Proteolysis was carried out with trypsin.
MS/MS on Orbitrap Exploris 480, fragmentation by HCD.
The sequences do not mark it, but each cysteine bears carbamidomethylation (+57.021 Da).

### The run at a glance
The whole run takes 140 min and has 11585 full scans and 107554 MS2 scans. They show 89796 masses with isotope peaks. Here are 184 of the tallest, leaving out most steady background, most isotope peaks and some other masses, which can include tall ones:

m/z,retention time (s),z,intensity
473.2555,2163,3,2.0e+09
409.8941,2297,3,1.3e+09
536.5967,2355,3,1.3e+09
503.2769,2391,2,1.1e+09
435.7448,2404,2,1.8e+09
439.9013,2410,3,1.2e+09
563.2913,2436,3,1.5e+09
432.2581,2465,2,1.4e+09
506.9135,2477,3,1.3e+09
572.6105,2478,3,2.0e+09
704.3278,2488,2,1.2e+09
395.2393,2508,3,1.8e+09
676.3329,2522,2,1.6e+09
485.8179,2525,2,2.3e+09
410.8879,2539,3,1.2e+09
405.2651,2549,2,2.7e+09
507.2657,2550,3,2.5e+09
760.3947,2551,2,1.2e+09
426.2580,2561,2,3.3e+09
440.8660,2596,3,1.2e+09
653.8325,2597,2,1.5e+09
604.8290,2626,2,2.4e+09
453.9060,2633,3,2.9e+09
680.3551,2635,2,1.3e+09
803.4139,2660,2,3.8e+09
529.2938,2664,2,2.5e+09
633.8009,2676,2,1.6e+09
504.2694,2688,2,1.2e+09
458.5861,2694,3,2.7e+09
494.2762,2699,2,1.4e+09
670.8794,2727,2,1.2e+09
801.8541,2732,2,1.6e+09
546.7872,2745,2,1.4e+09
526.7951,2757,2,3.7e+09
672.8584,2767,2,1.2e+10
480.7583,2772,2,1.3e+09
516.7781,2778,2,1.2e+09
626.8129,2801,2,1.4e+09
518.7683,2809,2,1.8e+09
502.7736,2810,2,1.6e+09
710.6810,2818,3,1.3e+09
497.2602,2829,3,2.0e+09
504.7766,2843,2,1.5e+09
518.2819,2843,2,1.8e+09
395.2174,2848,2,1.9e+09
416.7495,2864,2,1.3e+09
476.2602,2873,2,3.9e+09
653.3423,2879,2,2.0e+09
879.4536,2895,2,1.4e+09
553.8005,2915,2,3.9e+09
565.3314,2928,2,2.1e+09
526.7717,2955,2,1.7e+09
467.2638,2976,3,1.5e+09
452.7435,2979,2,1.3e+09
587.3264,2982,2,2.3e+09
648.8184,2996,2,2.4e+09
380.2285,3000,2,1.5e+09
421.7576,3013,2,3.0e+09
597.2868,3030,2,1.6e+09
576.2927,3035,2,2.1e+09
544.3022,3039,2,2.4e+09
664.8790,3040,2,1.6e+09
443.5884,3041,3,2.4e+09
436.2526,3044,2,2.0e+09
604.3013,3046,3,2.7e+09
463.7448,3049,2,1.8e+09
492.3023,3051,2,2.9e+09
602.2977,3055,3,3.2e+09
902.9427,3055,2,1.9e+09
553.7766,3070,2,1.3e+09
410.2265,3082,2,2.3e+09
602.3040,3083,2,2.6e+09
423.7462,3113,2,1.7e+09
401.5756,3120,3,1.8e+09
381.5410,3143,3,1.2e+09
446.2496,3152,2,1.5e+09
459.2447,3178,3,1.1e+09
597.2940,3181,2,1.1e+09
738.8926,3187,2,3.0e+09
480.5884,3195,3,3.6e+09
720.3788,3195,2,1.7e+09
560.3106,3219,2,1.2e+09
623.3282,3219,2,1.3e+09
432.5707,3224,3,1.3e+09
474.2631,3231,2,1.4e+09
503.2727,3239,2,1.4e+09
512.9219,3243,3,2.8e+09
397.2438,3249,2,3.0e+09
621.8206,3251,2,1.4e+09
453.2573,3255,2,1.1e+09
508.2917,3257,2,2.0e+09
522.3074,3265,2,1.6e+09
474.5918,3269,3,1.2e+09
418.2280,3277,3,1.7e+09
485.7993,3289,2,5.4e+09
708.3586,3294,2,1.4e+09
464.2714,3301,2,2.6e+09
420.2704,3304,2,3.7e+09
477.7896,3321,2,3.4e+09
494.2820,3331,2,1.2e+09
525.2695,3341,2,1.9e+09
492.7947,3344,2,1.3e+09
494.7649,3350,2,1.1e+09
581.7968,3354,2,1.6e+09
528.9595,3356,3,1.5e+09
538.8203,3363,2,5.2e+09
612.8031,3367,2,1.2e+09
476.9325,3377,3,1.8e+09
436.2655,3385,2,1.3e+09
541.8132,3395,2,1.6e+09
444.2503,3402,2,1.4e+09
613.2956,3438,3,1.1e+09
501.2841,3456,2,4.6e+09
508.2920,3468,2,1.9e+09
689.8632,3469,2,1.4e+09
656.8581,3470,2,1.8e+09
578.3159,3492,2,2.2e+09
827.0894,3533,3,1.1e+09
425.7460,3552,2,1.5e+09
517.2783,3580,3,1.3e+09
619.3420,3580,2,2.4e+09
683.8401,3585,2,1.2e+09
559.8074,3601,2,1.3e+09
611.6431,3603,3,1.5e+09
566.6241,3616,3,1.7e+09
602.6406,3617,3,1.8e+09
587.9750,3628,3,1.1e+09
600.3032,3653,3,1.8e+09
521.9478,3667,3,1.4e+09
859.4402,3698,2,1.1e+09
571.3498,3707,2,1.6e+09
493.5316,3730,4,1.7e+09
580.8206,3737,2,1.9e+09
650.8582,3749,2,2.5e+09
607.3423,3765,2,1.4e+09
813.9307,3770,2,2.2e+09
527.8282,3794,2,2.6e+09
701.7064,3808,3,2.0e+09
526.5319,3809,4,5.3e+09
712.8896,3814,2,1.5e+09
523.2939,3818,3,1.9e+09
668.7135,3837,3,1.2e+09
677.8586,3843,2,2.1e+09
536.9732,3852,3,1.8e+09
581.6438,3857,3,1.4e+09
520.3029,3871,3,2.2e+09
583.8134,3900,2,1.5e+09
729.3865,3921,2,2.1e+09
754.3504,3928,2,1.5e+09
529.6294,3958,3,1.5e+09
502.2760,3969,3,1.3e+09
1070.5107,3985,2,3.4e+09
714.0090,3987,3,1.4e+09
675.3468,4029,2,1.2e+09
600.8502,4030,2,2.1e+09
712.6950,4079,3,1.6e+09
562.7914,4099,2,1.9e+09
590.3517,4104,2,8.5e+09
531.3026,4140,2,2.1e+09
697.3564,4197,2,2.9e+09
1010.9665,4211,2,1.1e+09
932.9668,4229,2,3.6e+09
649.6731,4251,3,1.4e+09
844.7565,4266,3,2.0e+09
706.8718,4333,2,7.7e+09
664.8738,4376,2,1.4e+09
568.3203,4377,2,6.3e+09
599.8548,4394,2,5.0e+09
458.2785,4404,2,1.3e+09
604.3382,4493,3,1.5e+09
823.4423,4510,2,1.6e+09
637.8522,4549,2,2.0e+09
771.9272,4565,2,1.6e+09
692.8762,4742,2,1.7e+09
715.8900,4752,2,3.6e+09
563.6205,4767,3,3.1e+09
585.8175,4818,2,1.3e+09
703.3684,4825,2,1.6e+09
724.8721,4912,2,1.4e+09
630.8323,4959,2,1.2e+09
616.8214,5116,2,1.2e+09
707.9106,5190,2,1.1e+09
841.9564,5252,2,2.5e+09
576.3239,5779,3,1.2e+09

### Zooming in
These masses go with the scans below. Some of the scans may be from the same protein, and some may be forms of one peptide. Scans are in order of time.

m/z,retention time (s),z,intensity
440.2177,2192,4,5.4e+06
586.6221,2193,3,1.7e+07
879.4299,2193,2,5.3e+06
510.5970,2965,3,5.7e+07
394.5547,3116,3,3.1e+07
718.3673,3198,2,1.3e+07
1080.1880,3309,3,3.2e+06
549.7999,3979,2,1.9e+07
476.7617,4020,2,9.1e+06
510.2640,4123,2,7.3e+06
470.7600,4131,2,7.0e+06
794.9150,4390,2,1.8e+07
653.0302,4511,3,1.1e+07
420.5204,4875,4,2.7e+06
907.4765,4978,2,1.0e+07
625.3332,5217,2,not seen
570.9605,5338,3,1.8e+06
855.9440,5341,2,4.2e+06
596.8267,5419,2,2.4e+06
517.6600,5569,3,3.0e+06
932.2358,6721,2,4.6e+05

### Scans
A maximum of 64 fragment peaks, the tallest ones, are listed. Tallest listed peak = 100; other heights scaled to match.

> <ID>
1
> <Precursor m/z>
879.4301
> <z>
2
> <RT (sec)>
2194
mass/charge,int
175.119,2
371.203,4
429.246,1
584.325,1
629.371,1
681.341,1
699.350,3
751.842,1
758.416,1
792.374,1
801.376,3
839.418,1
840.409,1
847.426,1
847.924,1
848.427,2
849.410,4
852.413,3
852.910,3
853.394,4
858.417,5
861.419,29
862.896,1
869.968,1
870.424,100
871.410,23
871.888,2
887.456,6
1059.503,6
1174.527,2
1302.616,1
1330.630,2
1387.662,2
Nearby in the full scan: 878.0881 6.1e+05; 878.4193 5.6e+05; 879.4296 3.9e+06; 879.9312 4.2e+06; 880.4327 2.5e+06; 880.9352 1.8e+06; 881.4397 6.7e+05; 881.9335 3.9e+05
Plausible peptides:
1. VRDGRDGDEELNQVR: 0.98
From: RagB/SusD family nutrient uptake outer membrane protein (DWX27_05170, A0A3E4L1I9, Bacteroides intestinalis)
Marked peaks:
175.119,y1
629.371,y5
758.416,y6
887.456,y7
1059.503,y9
1174.527,y10
1330.630,y11
1387.662,y12
751.842,y13++
371.203,b3
584.325,b5
699.350,b6
792.374,b14++
681.341,b6-H2O
853.394,b8-H2O
870.424,p-H2O++

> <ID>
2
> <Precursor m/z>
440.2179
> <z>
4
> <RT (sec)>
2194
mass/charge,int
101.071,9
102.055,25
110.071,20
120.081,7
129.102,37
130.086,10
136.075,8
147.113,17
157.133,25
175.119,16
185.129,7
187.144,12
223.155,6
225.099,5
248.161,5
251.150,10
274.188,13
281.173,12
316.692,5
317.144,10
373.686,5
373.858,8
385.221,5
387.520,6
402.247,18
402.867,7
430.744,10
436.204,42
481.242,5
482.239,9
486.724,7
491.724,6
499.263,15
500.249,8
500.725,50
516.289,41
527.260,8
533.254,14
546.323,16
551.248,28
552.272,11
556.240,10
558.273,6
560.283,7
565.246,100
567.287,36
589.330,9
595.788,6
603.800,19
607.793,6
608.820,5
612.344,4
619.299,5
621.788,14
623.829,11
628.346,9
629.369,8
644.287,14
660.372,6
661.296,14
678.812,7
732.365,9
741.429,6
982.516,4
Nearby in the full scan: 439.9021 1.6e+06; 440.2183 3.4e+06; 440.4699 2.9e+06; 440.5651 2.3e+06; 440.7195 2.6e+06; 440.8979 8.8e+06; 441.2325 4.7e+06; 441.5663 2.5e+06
Plausible peptides:
1. VRDGRDGDEELNQVR: 0.99
From: RagB/SusD family nutrient uptake outer membrane protein (DWX27_05170, A0A3E4L1I9, Bacteroides intestinalis)
Marked peaks:
175.119,y1
274.188,y2
402.247,y3
516.289,y4
629.369,y5
436.204,b8++
500.725,b9++
565.246,b10++
621.788,b11++
678.812,b12++
385.221,y3-NH3
499.263,y4-NH3
612.344,y5-NH3
120.081,b2-NH3++
491.724,b9-H2O++
556.240,b10-H2O++
101.071,imm. Q
102.055,imm. E

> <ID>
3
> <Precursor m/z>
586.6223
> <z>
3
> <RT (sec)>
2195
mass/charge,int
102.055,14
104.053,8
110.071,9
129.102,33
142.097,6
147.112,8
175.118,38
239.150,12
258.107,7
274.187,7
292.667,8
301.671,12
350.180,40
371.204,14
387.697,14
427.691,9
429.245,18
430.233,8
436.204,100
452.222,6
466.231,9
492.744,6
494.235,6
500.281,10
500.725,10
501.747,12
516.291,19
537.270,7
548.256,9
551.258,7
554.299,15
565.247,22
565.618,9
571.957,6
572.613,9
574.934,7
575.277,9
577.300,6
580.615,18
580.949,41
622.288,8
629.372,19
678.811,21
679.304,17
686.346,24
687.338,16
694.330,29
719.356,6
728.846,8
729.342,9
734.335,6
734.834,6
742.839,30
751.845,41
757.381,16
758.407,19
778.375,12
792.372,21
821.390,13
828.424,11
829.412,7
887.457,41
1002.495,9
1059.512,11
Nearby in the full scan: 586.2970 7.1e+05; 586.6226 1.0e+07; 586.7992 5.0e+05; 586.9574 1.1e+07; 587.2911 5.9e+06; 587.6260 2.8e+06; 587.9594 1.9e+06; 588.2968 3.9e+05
The same neutral mass as scan 1, at another charge and at about the same time. The peaks in common include that scan's b3, b14++, y1, y5, y7, y9 and y13++.
Plausible peptides:
1. VRDGRDGDEELNQVR: 0.99
From: RagB/SusD family nutrient uptake outer membrane protein (DWX27_05170, A0A3E4L1I9, Bacteroides intestinalis)
Marked peaks:
175.118,y1
274.187,y2
516.291,y4
629.372,y5
887.457,y7
501.747,y8++
1059.512,y9
694.330,y12++
751.845,y13++
371.204,b3
292.667,b5++
350.180,b6++
436.204,b8++
500.725,b9++
565.247,b10++
678.811,b12++
742.839,b13++
792.372,b14++
492.744,y8-H2O++
821.390,y14-NH3++
239.150,b2-NH3
427.691,b8-NH3++
580.615,p-H2O+++
580.949,p-NH3+++
102.055,imm. E
Probable second peptide in the scan: KAEKVDMEAAGEAPANK (3+, m/z 586.96): y1 147.112, y4 429.245, y5 500.281, y7 686.346, y8 757.381, y9 828.424, b9 1002.495

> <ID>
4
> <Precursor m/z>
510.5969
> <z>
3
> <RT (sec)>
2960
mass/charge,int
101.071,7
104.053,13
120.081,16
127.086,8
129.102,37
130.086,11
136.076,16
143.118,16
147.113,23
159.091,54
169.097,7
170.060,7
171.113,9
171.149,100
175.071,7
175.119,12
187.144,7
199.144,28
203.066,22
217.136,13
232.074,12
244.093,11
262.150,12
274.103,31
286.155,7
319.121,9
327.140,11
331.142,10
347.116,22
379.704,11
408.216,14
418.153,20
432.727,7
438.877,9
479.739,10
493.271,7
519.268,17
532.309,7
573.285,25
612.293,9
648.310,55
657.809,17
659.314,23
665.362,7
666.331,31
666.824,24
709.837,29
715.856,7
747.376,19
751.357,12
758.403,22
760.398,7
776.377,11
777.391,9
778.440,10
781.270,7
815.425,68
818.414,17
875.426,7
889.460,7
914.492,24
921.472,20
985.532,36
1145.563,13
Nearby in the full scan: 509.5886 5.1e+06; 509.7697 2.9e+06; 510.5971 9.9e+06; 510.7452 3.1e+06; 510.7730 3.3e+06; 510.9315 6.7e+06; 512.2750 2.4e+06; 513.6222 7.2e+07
Plausible peptides: no reliable match
Part of the spectrum fits: SDAVEASWR (2+, m/z 510.74): y1 175.119, b2 203.066, b3 274.103, y4 519.268, y5 648.310, y6 747.376, y7 818.414

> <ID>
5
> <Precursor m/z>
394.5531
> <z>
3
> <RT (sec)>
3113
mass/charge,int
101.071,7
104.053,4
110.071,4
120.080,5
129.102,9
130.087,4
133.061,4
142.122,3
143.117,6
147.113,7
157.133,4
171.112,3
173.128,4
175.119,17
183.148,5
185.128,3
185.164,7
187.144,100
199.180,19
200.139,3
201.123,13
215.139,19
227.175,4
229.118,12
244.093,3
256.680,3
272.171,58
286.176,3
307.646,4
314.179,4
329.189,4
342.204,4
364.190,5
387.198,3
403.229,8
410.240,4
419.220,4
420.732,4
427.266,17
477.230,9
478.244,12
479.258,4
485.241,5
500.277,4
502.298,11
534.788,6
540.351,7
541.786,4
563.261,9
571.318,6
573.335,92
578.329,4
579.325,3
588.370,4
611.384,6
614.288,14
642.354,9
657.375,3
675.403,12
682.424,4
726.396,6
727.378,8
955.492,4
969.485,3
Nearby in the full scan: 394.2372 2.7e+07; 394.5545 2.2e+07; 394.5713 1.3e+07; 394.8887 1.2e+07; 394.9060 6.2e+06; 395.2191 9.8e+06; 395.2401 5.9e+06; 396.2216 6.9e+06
Plausible peptides:
1. IIDLIHSNEK: 0.90
From: Methylenetetrahydrofolate reductase (metF, A0A414L696, Bacteroides intestinalis)
Marked peaks:
147.113,y1
477.230,y4
614.288,y5
307.646,y5++
727.378,y6
364.190,y6++
420.732,y7++
955.492,y8
478.244,y8++
534.788,y9++
227.175,b2
342.204,b3
129.102,y1-H2O
130.087,y1-NH3
199.180,a2
110.071,imm. H

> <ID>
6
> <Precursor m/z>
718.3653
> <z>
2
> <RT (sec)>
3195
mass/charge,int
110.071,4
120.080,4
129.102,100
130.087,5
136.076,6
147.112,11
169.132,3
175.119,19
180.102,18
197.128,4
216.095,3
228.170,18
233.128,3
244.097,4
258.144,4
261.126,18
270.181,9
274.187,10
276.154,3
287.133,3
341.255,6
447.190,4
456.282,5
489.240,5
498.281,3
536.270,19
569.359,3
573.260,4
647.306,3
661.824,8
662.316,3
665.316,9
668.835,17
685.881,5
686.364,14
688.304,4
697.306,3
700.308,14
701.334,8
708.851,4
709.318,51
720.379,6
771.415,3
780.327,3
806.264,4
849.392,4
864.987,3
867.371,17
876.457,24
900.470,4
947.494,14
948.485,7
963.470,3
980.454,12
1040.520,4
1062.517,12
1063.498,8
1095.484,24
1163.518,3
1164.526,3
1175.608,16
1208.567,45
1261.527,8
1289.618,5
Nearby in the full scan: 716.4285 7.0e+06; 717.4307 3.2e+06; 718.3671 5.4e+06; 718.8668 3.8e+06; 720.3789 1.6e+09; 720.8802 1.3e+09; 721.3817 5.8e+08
Plausible peptides:
1. VKLDISDEPYEK: 0.75
2. VKLDLSDEPYEK: 0.25
From: RagB/SusD family nutrient uptake outer membrane protein (DWX27_05170, A0A3E4L1I9, Bacteroides intestinalis)
Marked peaks, taking the likeliest candidate:
147.112,y1
276.154,y2
536.270,y4
665.316,y5
780.327,y6
867.371,y7
980.454,y8
1095.484,y9
1208.567,y10
668.835,y11++
228.170,b2
341.255,b3
456.282,b4
569.359,b5
771.415,b7
900.470,b8
1289.618,b11
129.102,y1-H2O
130.087,y1-NH3
258.144,y2-H2O
647.306,y5-H2O
136.076,imm. Y

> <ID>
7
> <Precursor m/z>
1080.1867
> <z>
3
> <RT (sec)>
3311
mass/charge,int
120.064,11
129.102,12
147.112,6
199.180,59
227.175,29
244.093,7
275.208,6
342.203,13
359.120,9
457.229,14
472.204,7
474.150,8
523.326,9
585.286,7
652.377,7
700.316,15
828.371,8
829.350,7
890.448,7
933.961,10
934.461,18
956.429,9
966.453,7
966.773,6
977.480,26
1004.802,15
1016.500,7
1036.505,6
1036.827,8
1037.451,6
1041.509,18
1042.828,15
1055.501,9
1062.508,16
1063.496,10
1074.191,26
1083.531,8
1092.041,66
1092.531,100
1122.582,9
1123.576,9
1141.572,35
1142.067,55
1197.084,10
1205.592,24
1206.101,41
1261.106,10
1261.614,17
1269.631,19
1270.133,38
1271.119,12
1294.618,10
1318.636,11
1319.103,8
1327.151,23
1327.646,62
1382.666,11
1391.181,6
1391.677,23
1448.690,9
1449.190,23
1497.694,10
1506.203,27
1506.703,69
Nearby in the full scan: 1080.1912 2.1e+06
Plausible peptides: no peptide assigned

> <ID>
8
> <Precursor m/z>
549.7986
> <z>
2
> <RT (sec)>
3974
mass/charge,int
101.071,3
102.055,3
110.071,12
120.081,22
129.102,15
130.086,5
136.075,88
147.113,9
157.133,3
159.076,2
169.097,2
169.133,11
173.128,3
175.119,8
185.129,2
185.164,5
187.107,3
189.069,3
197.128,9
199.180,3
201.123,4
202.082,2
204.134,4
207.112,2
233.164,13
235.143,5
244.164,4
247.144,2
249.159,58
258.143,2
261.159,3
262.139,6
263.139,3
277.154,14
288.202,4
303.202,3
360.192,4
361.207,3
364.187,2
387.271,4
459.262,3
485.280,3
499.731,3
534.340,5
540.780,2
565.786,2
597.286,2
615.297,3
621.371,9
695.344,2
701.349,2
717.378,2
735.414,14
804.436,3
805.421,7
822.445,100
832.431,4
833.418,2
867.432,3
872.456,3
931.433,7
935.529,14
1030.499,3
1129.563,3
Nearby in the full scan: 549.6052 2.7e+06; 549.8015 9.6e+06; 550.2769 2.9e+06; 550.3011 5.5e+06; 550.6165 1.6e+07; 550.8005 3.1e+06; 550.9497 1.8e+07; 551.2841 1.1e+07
Plausible peptides:
1. YLSNSFVLR: 0.99
From: ABC transporter, ATP-binding protein (HMPREF2531_00537, A0A139LTM3, Bacteroides intestinalis)
Marked peaks:
175.119,y1
288.202,y2
387.271,y3
534.340,y4
621.371,y5
735.414,y6
822.445,y7
935.529,y8
277.154,b2
364.187,b3
804.436,y7-H2O
805.421,y7-NH3
459.262,y8-H2O++
249.159,a2
173.128,LS-CO internal
201.123,LS internal
202.082,SN internal
247.144,FV internal
120.081,imm. F
136.075,imm. Y

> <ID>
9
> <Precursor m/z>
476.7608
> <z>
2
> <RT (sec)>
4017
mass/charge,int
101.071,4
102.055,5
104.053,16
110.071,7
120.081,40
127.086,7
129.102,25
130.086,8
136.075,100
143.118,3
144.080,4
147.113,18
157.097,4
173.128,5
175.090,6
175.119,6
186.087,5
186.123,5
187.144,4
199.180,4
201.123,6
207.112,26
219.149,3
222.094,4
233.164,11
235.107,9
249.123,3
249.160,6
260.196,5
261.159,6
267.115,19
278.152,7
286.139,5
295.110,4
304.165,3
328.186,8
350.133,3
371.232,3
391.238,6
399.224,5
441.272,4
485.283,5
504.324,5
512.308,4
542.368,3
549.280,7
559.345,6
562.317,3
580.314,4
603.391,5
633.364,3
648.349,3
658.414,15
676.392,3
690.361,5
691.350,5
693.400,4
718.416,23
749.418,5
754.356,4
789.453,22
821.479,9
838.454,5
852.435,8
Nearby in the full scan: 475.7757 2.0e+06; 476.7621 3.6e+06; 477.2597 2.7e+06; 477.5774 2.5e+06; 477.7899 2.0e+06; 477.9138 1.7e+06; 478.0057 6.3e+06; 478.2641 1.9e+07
Plausible peptides:
1. YADVLLMK: 0.99
From: RagB/SusD family nutrient uptake outer membrane protein (DWX27_05170, A0A3E4L1I9, Bacteroides intestinalis)
Marked peaks:
147.113,y1
278.152,y2
391.238,y3
504.324,y4
603.391,y5
718.416,y6
789.453,y7
235.107,b2
350.133,b3
129.102,y1-H2O
130.086,y1-NH3
207.112,a2
286.139,ADV internal
328.186,DVL internal
399.224,ADVL internal
441.272,DVLL internal
104.053,imm. M
136.075,imm. Y

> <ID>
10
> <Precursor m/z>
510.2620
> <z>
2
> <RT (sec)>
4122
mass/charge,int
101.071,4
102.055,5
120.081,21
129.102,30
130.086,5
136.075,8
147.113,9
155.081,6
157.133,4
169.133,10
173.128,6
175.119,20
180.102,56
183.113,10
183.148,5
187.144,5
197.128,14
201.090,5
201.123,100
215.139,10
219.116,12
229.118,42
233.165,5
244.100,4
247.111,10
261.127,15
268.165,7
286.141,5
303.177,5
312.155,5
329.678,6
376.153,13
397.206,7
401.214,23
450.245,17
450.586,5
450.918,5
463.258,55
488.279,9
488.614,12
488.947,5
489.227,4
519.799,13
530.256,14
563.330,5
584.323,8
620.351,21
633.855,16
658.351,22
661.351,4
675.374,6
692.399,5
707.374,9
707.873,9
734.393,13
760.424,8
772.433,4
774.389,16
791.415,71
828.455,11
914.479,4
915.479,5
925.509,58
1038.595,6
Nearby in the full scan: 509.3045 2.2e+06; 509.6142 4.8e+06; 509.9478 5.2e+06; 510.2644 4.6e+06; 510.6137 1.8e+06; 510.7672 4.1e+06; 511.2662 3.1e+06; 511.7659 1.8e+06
Plausible peptides:
1. DLGNGLFQR: 0.90
From: Methylenetetrahydrofolate reductase (metF, A0A414L696, Bacteroides intestinalis)
Marked peaks:
175.119,y1
303.177,y2
450.245,y3
563.330,y4
620.351,y5
734.393,y6
791.415,y7
229.118,b2
286.141,b3
774.389,y7-NH3
201.123,a2
101.071,imm. Q
120.081,imm. F
Probable second peptide in the scan: IM(+15.99)VELPGIKEPER (3+, m/z 509.61): b2 261.127, y3 401.214, y4 530.256, y5 658.351, y7 828.455, y8 925.509, y9 1038.595

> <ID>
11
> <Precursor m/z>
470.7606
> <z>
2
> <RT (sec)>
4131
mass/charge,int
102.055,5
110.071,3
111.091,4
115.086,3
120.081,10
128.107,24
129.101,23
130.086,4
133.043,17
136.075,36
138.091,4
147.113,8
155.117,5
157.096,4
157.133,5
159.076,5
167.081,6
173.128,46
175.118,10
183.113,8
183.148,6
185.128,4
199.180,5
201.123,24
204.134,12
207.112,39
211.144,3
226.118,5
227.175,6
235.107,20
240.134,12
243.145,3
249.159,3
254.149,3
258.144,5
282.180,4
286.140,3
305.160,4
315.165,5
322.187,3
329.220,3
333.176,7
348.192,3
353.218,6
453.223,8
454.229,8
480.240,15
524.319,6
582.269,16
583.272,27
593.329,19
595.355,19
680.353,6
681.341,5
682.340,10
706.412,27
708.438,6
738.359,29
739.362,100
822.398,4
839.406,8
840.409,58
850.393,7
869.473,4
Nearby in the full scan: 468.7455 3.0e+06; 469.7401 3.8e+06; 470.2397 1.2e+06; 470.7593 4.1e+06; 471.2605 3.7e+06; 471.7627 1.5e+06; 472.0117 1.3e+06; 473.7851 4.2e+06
Plausible peptides:
1. AYLLFEGK: 0.99
From: ABC transporter, ATP-binding protein (HMPREF2531_00537, A0A139LTM3, Bacteroides intestinalis)
Marked peaks:
147.113,y1
204.134,y2
333.176,y3
480.240,y4
593.329,y5
706.412,y6
869.473,y7
235.107,b2
348.192,b3
129.101,y1-H2O
130.086,y1-NH3
315.165,y3-H2O
207.112,a2
102.055,imm. E
120.081,imm. F
136.075,imm. Y

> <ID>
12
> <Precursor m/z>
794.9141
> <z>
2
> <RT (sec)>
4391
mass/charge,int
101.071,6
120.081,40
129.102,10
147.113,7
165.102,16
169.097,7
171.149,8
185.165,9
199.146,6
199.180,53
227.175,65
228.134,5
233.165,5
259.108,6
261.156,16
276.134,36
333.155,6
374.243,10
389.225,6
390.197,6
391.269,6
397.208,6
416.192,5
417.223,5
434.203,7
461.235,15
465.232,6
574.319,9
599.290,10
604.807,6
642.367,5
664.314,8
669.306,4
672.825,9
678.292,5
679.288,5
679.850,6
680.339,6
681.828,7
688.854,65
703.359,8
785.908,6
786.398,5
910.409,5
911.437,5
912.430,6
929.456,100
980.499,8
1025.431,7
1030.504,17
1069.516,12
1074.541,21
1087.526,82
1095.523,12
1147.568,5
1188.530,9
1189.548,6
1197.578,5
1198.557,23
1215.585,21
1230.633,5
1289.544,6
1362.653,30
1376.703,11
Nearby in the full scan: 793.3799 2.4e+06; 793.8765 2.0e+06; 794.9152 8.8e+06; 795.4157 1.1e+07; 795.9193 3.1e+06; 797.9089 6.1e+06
Plausible peptides:
1. ILFQGTPEELAENK: 0.99
From: ABC transporter, ATP-binding protein (HMPREF2531_00537, A0A139LTM3, Bacteroides intestinalis)
Marked peaks:
147.113,y1
261.156,y2
390.197,y3
461.235,y4
574.319,y5
703.359,y6
929.456,y8
465.232,y8++
1030.504,y9
1087.526,y10
1215.585,y11
1362.653,y12
681.828,y12++
227.175,b2
374.243,b3
129.102,y1-H2O
912.430,y8-NH3
1069.516,y10-H2O
1197.578,y11-H2O
1198.557,y11-NH3
599.290,y11-H2O++
672.825,y12-H2O++
642.367,b6-H2O
199.180,a2
785.908,p-H2O++
786.398,p-NH3++
276.134,FQ internal
333.155,FQG internal
434.203,FQGT internal
669.306,PEELAE internal
101.071,imm. Q
120.081,imm. F

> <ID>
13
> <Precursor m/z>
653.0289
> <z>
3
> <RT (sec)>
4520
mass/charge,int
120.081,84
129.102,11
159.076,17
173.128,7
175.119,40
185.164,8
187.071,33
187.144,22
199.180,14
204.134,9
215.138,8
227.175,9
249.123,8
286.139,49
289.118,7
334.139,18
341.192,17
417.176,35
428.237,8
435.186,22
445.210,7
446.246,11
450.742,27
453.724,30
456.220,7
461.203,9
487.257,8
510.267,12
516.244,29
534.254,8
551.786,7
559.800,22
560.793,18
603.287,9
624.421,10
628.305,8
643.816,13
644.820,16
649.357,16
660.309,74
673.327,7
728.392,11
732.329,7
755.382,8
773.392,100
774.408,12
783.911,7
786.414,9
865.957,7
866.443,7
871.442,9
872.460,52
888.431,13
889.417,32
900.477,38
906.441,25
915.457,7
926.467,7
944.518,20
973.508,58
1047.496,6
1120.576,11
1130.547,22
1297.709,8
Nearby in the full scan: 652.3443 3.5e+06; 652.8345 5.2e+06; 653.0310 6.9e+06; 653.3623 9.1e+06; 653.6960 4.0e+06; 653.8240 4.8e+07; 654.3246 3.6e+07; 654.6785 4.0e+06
Plausible peptides:
1. ILFQGTPEELAENKIVR: 0.35
2. anything else: 0.65
From: ABC transporter, ATP-binding protein (HMPREF2531_00537, A0A139LTM3, Bacteroides intestinalis), if the peptide is right
Marked peaks:
175.119,y1
1297.709,y11
649.357,y11++
728.392,y13++
865.957,y15++
227.175,b2
783.911,y14-NH3++
199.180,a2
120.081,imm. F
Probable second peptide in the scan: DAFTVLGFDHGK (2+, m/z 653.82): b2 187.071, y2 204.134, b3 334.139, y3 341.192, b4 435.186, y4 456.220, b5 534.254, y5 603.287, y6 660.309, y7 773.392, y8 872.460, y9 973.508, y10 1120.576

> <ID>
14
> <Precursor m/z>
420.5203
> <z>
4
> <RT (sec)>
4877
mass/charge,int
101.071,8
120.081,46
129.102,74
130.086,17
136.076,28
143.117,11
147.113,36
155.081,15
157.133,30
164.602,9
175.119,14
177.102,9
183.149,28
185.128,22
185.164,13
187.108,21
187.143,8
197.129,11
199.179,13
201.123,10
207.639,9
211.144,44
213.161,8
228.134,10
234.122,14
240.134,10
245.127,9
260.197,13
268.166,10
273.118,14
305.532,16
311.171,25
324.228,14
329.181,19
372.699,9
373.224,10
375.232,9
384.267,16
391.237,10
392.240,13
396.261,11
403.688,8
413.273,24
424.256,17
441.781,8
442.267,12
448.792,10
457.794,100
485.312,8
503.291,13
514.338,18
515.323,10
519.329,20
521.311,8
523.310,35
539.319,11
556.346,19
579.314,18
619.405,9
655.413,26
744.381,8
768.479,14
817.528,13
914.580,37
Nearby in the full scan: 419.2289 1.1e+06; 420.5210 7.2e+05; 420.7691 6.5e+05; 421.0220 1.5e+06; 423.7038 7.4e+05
Plausible peptides:
1. AGVTIPIIPGIKPFKK: 0.99
From: Methylenetetrahydrofolate reductase (metF, A0A414L696, Bacteroides intestinalis)
Marked peaks:
147.113,y1
519.329,y4
817.528,y7
914.580,y8
457.794,y8++
305.532,y8+++
514.338,y9++
619.405,y11++
413.273,y11+++
228.134,b3
329.181,b4
442.267,b5
539.319,b6
129.102,y1-H2O
130.086,y1-NH3
311.171,b4-H2O
424.256,b5-H2O
521.311,b6-H2O
101.071,a2
268.166,IPG internal
324.228,IPI internal
373.224,KPF internal
396.261,PGIK internal
120.081,imm. F

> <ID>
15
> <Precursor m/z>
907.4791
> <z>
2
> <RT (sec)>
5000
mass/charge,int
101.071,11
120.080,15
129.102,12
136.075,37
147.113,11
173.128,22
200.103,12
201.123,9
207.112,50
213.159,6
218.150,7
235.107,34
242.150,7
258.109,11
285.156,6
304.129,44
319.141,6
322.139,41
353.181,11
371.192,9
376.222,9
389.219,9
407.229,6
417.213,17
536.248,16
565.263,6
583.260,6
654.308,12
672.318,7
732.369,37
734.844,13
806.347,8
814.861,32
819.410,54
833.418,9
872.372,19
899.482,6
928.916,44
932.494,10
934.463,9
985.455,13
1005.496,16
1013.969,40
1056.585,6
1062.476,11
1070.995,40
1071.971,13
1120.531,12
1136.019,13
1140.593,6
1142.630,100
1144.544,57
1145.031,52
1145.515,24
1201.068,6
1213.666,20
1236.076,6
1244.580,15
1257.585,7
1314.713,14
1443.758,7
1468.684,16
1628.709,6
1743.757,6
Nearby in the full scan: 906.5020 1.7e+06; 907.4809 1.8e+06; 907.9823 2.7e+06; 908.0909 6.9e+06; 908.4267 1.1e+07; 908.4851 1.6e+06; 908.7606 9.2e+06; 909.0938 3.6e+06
Plausible peptides:
1. ELQETAPLLPAQFSNR: 0.90
From: RagB/SusD family nutrient uptake outer membrane protein (DWX27_05170, A0A3E4L1I9, Bacteroides intestinalis)
Marked peaks:
819.410,y7
932.494,y8
1142.630,y10
1213.666,y11
1314.713,y12
1443.758,y13
371.192,b3
672.318,b6
353.181,b3-H2O
654.308,b6-H2O
101.071,imm. Q
120.080,imm. F
Probable second peptide in the scan: AYSIFNGILDCPNHDATTPVCGTAK (3+, m/z 908.09): y1 147.113, y2 218.150, b2 235.107, b3 322.139, y5 536.248, y7 732.369, y8 833.418, y9 934.463, y10 1005.496, y11 1120.531, y12 1257.585, y14 1468.684, y15 1628.709

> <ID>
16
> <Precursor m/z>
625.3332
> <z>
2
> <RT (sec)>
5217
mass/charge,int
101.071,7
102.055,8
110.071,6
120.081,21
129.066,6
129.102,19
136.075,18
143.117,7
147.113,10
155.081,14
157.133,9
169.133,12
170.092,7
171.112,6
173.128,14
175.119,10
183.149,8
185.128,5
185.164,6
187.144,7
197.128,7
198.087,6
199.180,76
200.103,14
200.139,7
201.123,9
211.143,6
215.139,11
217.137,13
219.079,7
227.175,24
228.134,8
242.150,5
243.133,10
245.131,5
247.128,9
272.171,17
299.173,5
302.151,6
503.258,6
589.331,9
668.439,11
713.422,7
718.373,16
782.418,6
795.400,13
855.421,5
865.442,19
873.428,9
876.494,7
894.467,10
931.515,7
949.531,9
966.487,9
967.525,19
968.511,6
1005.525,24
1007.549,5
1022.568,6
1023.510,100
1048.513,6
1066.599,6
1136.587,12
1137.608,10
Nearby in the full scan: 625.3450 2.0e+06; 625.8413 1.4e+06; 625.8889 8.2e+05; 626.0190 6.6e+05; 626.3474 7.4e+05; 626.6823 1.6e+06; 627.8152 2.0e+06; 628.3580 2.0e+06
Plausible peptides:
1. LMENDIVLFR: 0.90
From: RagB/SusD family nutrient uptake outer membrane protein (DWX27_05170, A0A3E4L1I9, Bacteroides intestinalis)
Marked peaks:
175.119,y1
876.494,y7
1005.525,y8
1136.587,y9
245.131,b2
217.137,a2
102.055,imm. E
120.081,imm. F
Probable second peptide in the scan: IIGTFEEITAR (2+, m/z 625.34): b2 227.175, y5 589.331, y6 718.373, y7 865.442, y8 966.487, y9 1023.510

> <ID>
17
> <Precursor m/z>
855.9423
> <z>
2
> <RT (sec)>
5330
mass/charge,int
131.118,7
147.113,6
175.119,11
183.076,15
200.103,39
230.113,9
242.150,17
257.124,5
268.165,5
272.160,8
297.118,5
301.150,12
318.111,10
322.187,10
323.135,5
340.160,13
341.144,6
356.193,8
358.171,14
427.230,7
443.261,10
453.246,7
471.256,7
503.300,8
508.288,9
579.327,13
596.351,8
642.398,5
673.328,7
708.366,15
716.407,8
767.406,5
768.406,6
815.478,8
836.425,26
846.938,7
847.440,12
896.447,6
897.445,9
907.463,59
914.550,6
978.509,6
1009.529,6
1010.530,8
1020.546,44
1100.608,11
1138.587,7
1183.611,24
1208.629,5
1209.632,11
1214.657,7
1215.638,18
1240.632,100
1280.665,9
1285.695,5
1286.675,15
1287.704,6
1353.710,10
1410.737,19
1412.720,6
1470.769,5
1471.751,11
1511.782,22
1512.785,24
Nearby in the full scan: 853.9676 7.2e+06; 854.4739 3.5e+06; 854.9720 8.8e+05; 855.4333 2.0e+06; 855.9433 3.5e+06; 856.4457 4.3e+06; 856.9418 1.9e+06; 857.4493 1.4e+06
Plausible peptides:
1. AQTGIGYLAQEASVFR: 0.99
From: ABC transporter, ATP-binding protein (HMPREF2531_00537, A0A139LTM3, Bacteroides intestinalis)
Marked peaks:
175.119,y1
322.187,y2
508.288,y4
579.327,y5
708.366,y6
836.425,y7
907.463,y8
1020.546,y9
1183.611,y10
1240.632,y11
1353.710,y12
1410.737,y13
1511.782,y14
200.103,b2
301.150,b3
358.171,b4
471.256,b5
183.076,b2-NH3
340.160,b4-H2O
341.144,b4-NH3
453.246,b5-H2O
673.328,b7-H2O
443.261,a5
846.938,p-H2O++
230.113,QT internal
272.160,TGI internal
847.440,p-H2O++ isotope
1512.785,y14 isotope
Probable second peptide in the scan: MADIAAQLEGTAYVTR (2+, m/z 855.43): b3 318.111, y7 767.406, y8 896.447, y9 1009.529, y11 1208.629

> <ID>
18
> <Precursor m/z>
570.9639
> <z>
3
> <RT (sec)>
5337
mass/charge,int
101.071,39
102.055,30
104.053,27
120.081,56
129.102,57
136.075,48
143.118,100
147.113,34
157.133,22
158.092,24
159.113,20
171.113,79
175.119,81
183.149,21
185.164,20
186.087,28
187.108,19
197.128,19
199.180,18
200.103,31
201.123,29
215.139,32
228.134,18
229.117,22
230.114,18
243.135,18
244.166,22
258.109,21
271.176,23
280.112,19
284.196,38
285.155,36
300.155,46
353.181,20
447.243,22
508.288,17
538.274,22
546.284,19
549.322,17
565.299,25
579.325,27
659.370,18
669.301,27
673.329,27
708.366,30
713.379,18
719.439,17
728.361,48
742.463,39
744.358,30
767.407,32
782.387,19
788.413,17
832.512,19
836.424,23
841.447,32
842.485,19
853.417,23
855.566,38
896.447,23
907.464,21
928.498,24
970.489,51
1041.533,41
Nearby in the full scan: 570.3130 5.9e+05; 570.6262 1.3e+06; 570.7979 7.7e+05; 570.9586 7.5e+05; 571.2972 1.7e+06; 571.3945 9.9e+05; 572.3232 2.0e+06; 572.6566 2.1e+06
The same neutral mass as scan 17, in a different charge state and at about the same time. The peaks in common include scan 17's b2, y1, y4, y5, y6, y7 and y8.
Plausible peptides:
1. AQTGIGYLAQEASVFR: 0.90
From: ABC transporter, ATP-binding protein (HMPREF2531_00537, A0A139LTM3, Bacteroides intestinalis)
Marked peaks:
175.119,y1
508.288,y4
579.325,y5
708.366,y6
836.424,y7
907.464,y8
200.103,b2
158.092,y1-NH3
673.329,b7-H2O
228.134,GIG internal
101.071,imm. Q
102.055,imm. E
120.081,imm. F
136.075,imm. Y

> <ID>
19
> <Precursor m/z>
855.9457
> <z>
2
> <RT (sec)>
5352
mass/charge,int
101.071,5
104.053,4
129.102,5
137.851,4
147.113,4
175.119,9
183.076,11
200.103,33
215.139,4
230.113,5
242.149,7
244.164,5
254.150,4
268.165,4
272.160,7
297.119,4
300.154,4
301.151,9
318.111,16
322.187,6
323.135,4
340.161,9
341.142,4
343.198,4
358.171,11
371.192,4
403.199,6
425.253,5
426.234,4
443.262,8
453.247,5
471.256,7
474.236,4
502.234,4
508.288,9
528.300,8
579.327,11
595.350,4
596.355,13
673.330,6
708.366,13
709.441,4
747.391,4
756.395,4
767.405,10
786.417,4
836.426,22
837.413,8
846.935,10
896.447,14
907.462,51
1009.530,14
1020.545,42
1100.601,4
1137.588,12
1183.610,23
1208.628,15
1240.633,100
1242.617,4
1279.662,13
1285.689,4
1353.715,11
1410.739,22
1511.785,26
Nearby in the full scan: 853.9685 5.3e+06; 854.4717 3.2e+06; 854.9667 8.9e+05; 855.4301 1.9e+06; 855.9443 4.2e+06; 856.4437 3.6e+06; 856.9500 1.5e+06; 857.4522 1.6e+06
Same precursor as scan 17 and at about the same time. Shared peaks include scan 17's y7, y8, y9, y10, y11, y12, y13 and y14.
Plausible peptides:
1. AQTGIGYLAQEASVFR: 0.99
From: ABC transporter, ATP-binding protein (HMPREF2531_00537, A0A139LTM3, Bacteroides intestinalis)
Marked peaks:
175.119,y1
322.187,y2
508.288,y4
579.327,y5
708.366,y6
836.426,y7
907.462,y8
1020.545,y9
1183.610,y10
1240.633,y11
1353.715,y12
1410.739,y13
1511.785,y14
756.395,y14++
200.103,b2
301.151,b3
358.171,b4
471.256,b5
747.391,y14-H2O++
183.076,b2-NH3
340.161,b4-H2O
341.142,b4-NH3
453.247,b5-H2O
673.330,b7-H2O
786.417,b8-H2O
443.262,a5
846.935,p-H2O++
230.113,QT internal
254.150,TGI-H2O internal
272.160,TGI internal
101.071,imm. Q

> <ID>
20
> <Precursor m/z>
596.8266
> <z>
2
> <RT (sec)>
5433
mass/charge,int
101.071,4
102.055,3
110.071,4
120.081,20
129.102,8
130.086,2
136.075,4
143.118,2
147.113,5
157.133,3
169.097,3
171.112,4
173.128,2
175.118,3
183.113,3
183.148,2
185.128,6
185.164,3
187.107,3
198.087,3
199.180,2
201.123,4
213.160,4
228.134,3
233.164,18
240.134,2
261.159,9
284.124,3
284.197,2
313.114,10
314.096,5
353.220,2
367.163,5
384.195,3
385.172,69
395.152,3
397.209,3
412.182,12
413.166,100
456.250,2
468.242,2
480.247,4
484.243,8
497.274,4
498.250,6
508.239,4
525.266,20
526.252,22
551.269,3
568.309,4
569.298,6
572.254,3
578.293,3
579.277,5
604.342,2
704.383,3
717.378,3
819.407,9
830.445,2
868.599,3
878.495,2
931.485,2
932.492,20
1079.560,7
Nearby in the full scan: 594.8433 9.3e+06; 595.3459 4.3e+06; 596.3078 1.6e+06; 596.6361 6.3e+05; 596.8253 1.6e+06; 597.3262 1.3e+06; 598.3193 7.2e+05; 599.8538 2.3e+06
Plausible peptides:
1. IFLDDLDITK: 0.99
From: ABC transporter, ATP-binding protein (HMPREF2531_00537, A0A139LTM3, Bacteroides intestinalis)
Marked peaks:
147.113,y1
704.383,y6
819.407,y7
932.492,y8
1079.560,y9
261.159,b2
717.378,b6
129.102,y1-H2O
130.086,y1-NH3
233.164,a2
120.081,imm. F

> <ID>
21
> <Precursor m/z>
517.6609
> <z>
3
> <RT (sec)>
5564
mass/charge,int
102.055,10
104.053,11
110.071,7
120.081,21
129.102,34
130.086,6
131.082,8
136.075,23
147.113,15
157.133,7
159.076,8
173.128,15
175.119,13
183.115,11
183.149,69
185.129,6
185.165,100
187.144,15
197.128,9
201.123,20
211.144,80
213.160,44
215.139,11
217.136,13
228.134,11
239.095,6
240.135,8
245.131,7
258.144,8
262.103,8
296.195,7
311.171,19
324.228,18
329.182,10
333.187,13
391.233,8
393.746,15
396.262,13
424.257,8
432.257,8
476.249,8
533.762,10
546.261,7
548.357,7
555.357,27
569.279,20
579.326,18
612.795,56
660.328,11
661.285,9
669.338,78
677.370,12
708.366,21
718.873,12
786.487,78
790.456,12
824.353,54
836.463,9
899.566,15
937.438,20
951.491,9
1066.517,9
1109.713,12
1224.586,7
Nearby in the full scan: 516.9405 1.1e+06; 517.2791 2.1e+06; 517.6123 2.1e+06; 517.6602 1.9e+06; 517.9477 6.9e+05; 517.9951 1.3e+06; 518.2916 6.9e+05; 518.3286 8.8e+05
Relative to scan 14, the neutral mass is about 128.09 Da lighter. Shared peaks include that scan's b3, b4 and y1. Moved by the same mass, divided by the ion's charge: that scan's y4 to 391.233 (y3 here), y8 to 786.487 (y7 here), y8++ to 393.746 (y7++ here), y11++ to 555.357 (y10++ here).
Plausible peptides:
1. AGVTIPIIPGIKPFK: 0.99
From: Methylenetetrahydrofolate reductase (metF, A0A414L696, Bacteroides intestinalis)
Marked peaks:
147.113,y1
391.233,y3
786.487,y7
393.746,y7++
899.566,y8
1109.713,y10
555.357,y10++
228.134,b3
329.182,b4
129.102,y1-H2O
130.086,y1-NH3
311.171,b4-H2O
424.257,b5-H2O
120.081,imm. F

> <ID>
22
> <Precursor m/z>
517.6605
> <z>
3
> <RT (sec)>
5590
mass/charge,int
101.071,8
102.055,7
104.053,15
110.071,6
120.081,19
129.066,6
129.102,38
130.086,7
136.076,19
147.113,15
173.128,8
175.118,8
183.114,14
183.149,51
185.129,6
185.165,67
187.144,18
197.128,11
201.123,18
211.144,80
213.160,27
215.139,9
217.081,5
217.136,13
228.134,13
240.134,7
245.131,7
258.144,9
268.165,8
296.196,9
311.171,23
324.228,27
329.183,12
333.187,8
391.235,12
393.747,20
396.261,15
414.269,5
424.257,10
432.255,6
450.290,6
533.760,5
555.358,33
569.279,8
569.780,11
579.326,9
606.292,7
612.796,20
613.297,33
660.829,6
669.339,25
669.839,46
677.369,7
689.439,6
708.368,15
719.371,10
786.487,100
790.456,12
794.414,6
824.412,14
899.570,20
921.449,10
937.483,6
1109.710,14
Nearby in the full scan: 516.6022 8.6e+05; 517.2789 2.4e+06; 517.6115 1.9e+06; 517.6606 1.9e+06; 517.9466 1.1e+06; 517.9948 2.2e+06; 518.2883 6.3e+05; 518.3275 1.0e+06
Same precursor as scan 21 and at about the same time. Shared peaks include scan 21's b4, y1, y3, y7, y7++, y8, y10 and y10++.
Plausible peptides:
1. AGVTIPIIPGIKPFK: 0.99
From: Methylenetetrahydrofolate reductase (metF, A0A414L696, Bacteroides intestinalis)
Marked peaks:
147.113,y1
391.235,y3
689.439,y6
786.487,y7
393.747,y7++
899.570,y8
450.290,y8++
1109.710,y10
555.358,y10++
129.066,b2
228.134,b3
329.183,b4
129.102,y1-H2O
130.086,y1-NH3
311.171,b4-H2O
424.257,b5-H2O
101.071,a2
240.134,GVT-H2O internal
258.144,GVT internal
268.165,IPG internal
324.228,IPI internal
396.261,PGIK internal
120.081,imm. F

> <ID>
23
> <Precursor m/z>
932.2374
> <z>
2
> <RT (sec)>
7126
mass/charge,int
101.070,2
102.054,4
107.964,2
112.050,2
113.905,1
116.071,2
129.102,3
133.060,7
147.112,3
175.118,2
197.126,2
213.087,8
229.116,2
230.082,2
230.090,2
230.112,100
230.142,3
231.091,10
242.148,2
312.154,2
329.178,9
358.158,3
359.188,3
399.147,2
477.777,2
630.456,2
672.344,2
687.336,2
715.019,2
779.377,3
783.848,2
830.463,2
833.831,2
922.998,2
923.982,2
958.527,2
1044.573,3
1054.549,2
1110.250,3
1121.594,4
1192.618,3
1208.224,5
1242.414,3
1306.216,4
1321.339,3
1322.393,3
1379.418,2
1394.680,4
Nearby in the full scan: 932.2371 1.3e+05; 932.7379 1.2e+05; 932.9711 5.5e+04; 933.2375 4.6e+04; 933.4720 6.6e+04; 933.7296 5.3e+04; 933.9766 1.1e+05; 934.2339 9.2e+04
Plausible peptides: none found

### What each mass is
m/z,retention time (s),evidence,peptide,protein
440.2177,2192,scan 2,VRDGRDGDEELNQVR,RagB/SusD family nutrient uptake outer membrane protein (A0A3E4L1I9)
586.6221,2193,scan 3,VRDGRDGDEELNQVR,RagB/SusD family nutrient uptake outer membrane protein (A0A3E4L1I9)
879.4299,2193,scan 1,VRDGRDGDEELNQVR,RagB/SusD family nutrient uptake outer membrane protein (A0A3E4L1I9)
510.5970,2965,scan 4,unknown,-
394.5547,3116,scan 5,IIDLIHSNEK,metF
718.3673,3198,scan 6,VKLDISDEPYEK (I or L uncertain),RagB/SusD family nutrient uptake outer membrane protein (A0A3E4L1I9)
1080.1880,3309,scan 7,unknown,-
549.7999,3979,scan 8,YLSNSFVLR,"ABC transporter, ATP-binding protein (A0A139LTM3)"
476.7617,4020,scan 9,YADVLLMK,RagB/SusD family nutrient uptake outer membrane protein (A0A3E4L1I9)
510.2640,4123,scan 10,DLGNGLFQR,metF
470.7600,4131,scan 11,AYLLFEGK,"ABC transporter, ATP-binding protein (A0A139LTM3)"
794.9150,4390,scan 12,ILFQGTPEELAENK,"ABC transporter, ATP-binding protein (A0A139LTM3)"
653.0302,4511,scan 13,ILFQGTPEELAENKIVR (only a guess),"ABC transporter, ATP-binding protein (A0A139LTM3), if the peptide is right"
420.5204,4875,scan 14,AGVTIPIIPGIKPFKK,metF
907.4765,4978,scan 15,ELQETAPLLPAQFSNR,RagB/SusD family nutrient uptake outer membrane protein (A0A3E4L1I9)
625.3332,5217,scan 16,LMENDIVLFR,RagB/SusD family nutrient uptake outer membrane protein (A0A3E4L1I9)
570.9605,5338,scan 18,AQTGIGYLAQEASVFR,"ABC transporter, ATP-binding protein (A0A139LTM3)"
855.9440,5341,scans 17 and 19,AQTGIGYLAQEASVFR,"ABC transporter, ATP-binding protein (A0A139LTM3)"
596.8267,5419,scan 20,IFLDDLDITK,"ABC transporter, ATP-binding protein (A0A139LTM3)"
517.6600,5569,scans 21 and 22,AGVTIPIIPGIKPFK,metF
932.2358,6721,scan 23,unknown,-

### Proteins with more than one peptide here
- Scans 1, 2, 3, 6, 9, 15 and 16: 5 peptides of RagB/SusD family nutrient uptake outer membrane protein (DWX27_05170, A0A3E4L1I9, Bacteroides intestinalis). These scans cover residues 202-217, 398-409, 430-447 and 452-466 of its 545 residues.
- Scans 5, 10, 14, 21 and 22: 4 peptides of Methylenetetrahydrofolate reductase (metF, A0A414L696, Bacteroides intestinalis). These scans cover residues 3-12, 59-67 and 228-243 of its 317 residues.
- Scans 8, 11, 12, 17, 18, 19 and 20: 5 peptides of ABC transporter, ATP-binding protein (HMPREF2531_00537, A0A139LTM3, Bacteroides intestinalis). These scans cover residues 64-73, 80-95, 210-231 and 237-245 of its 251 residues. Scan 13 may belong here too.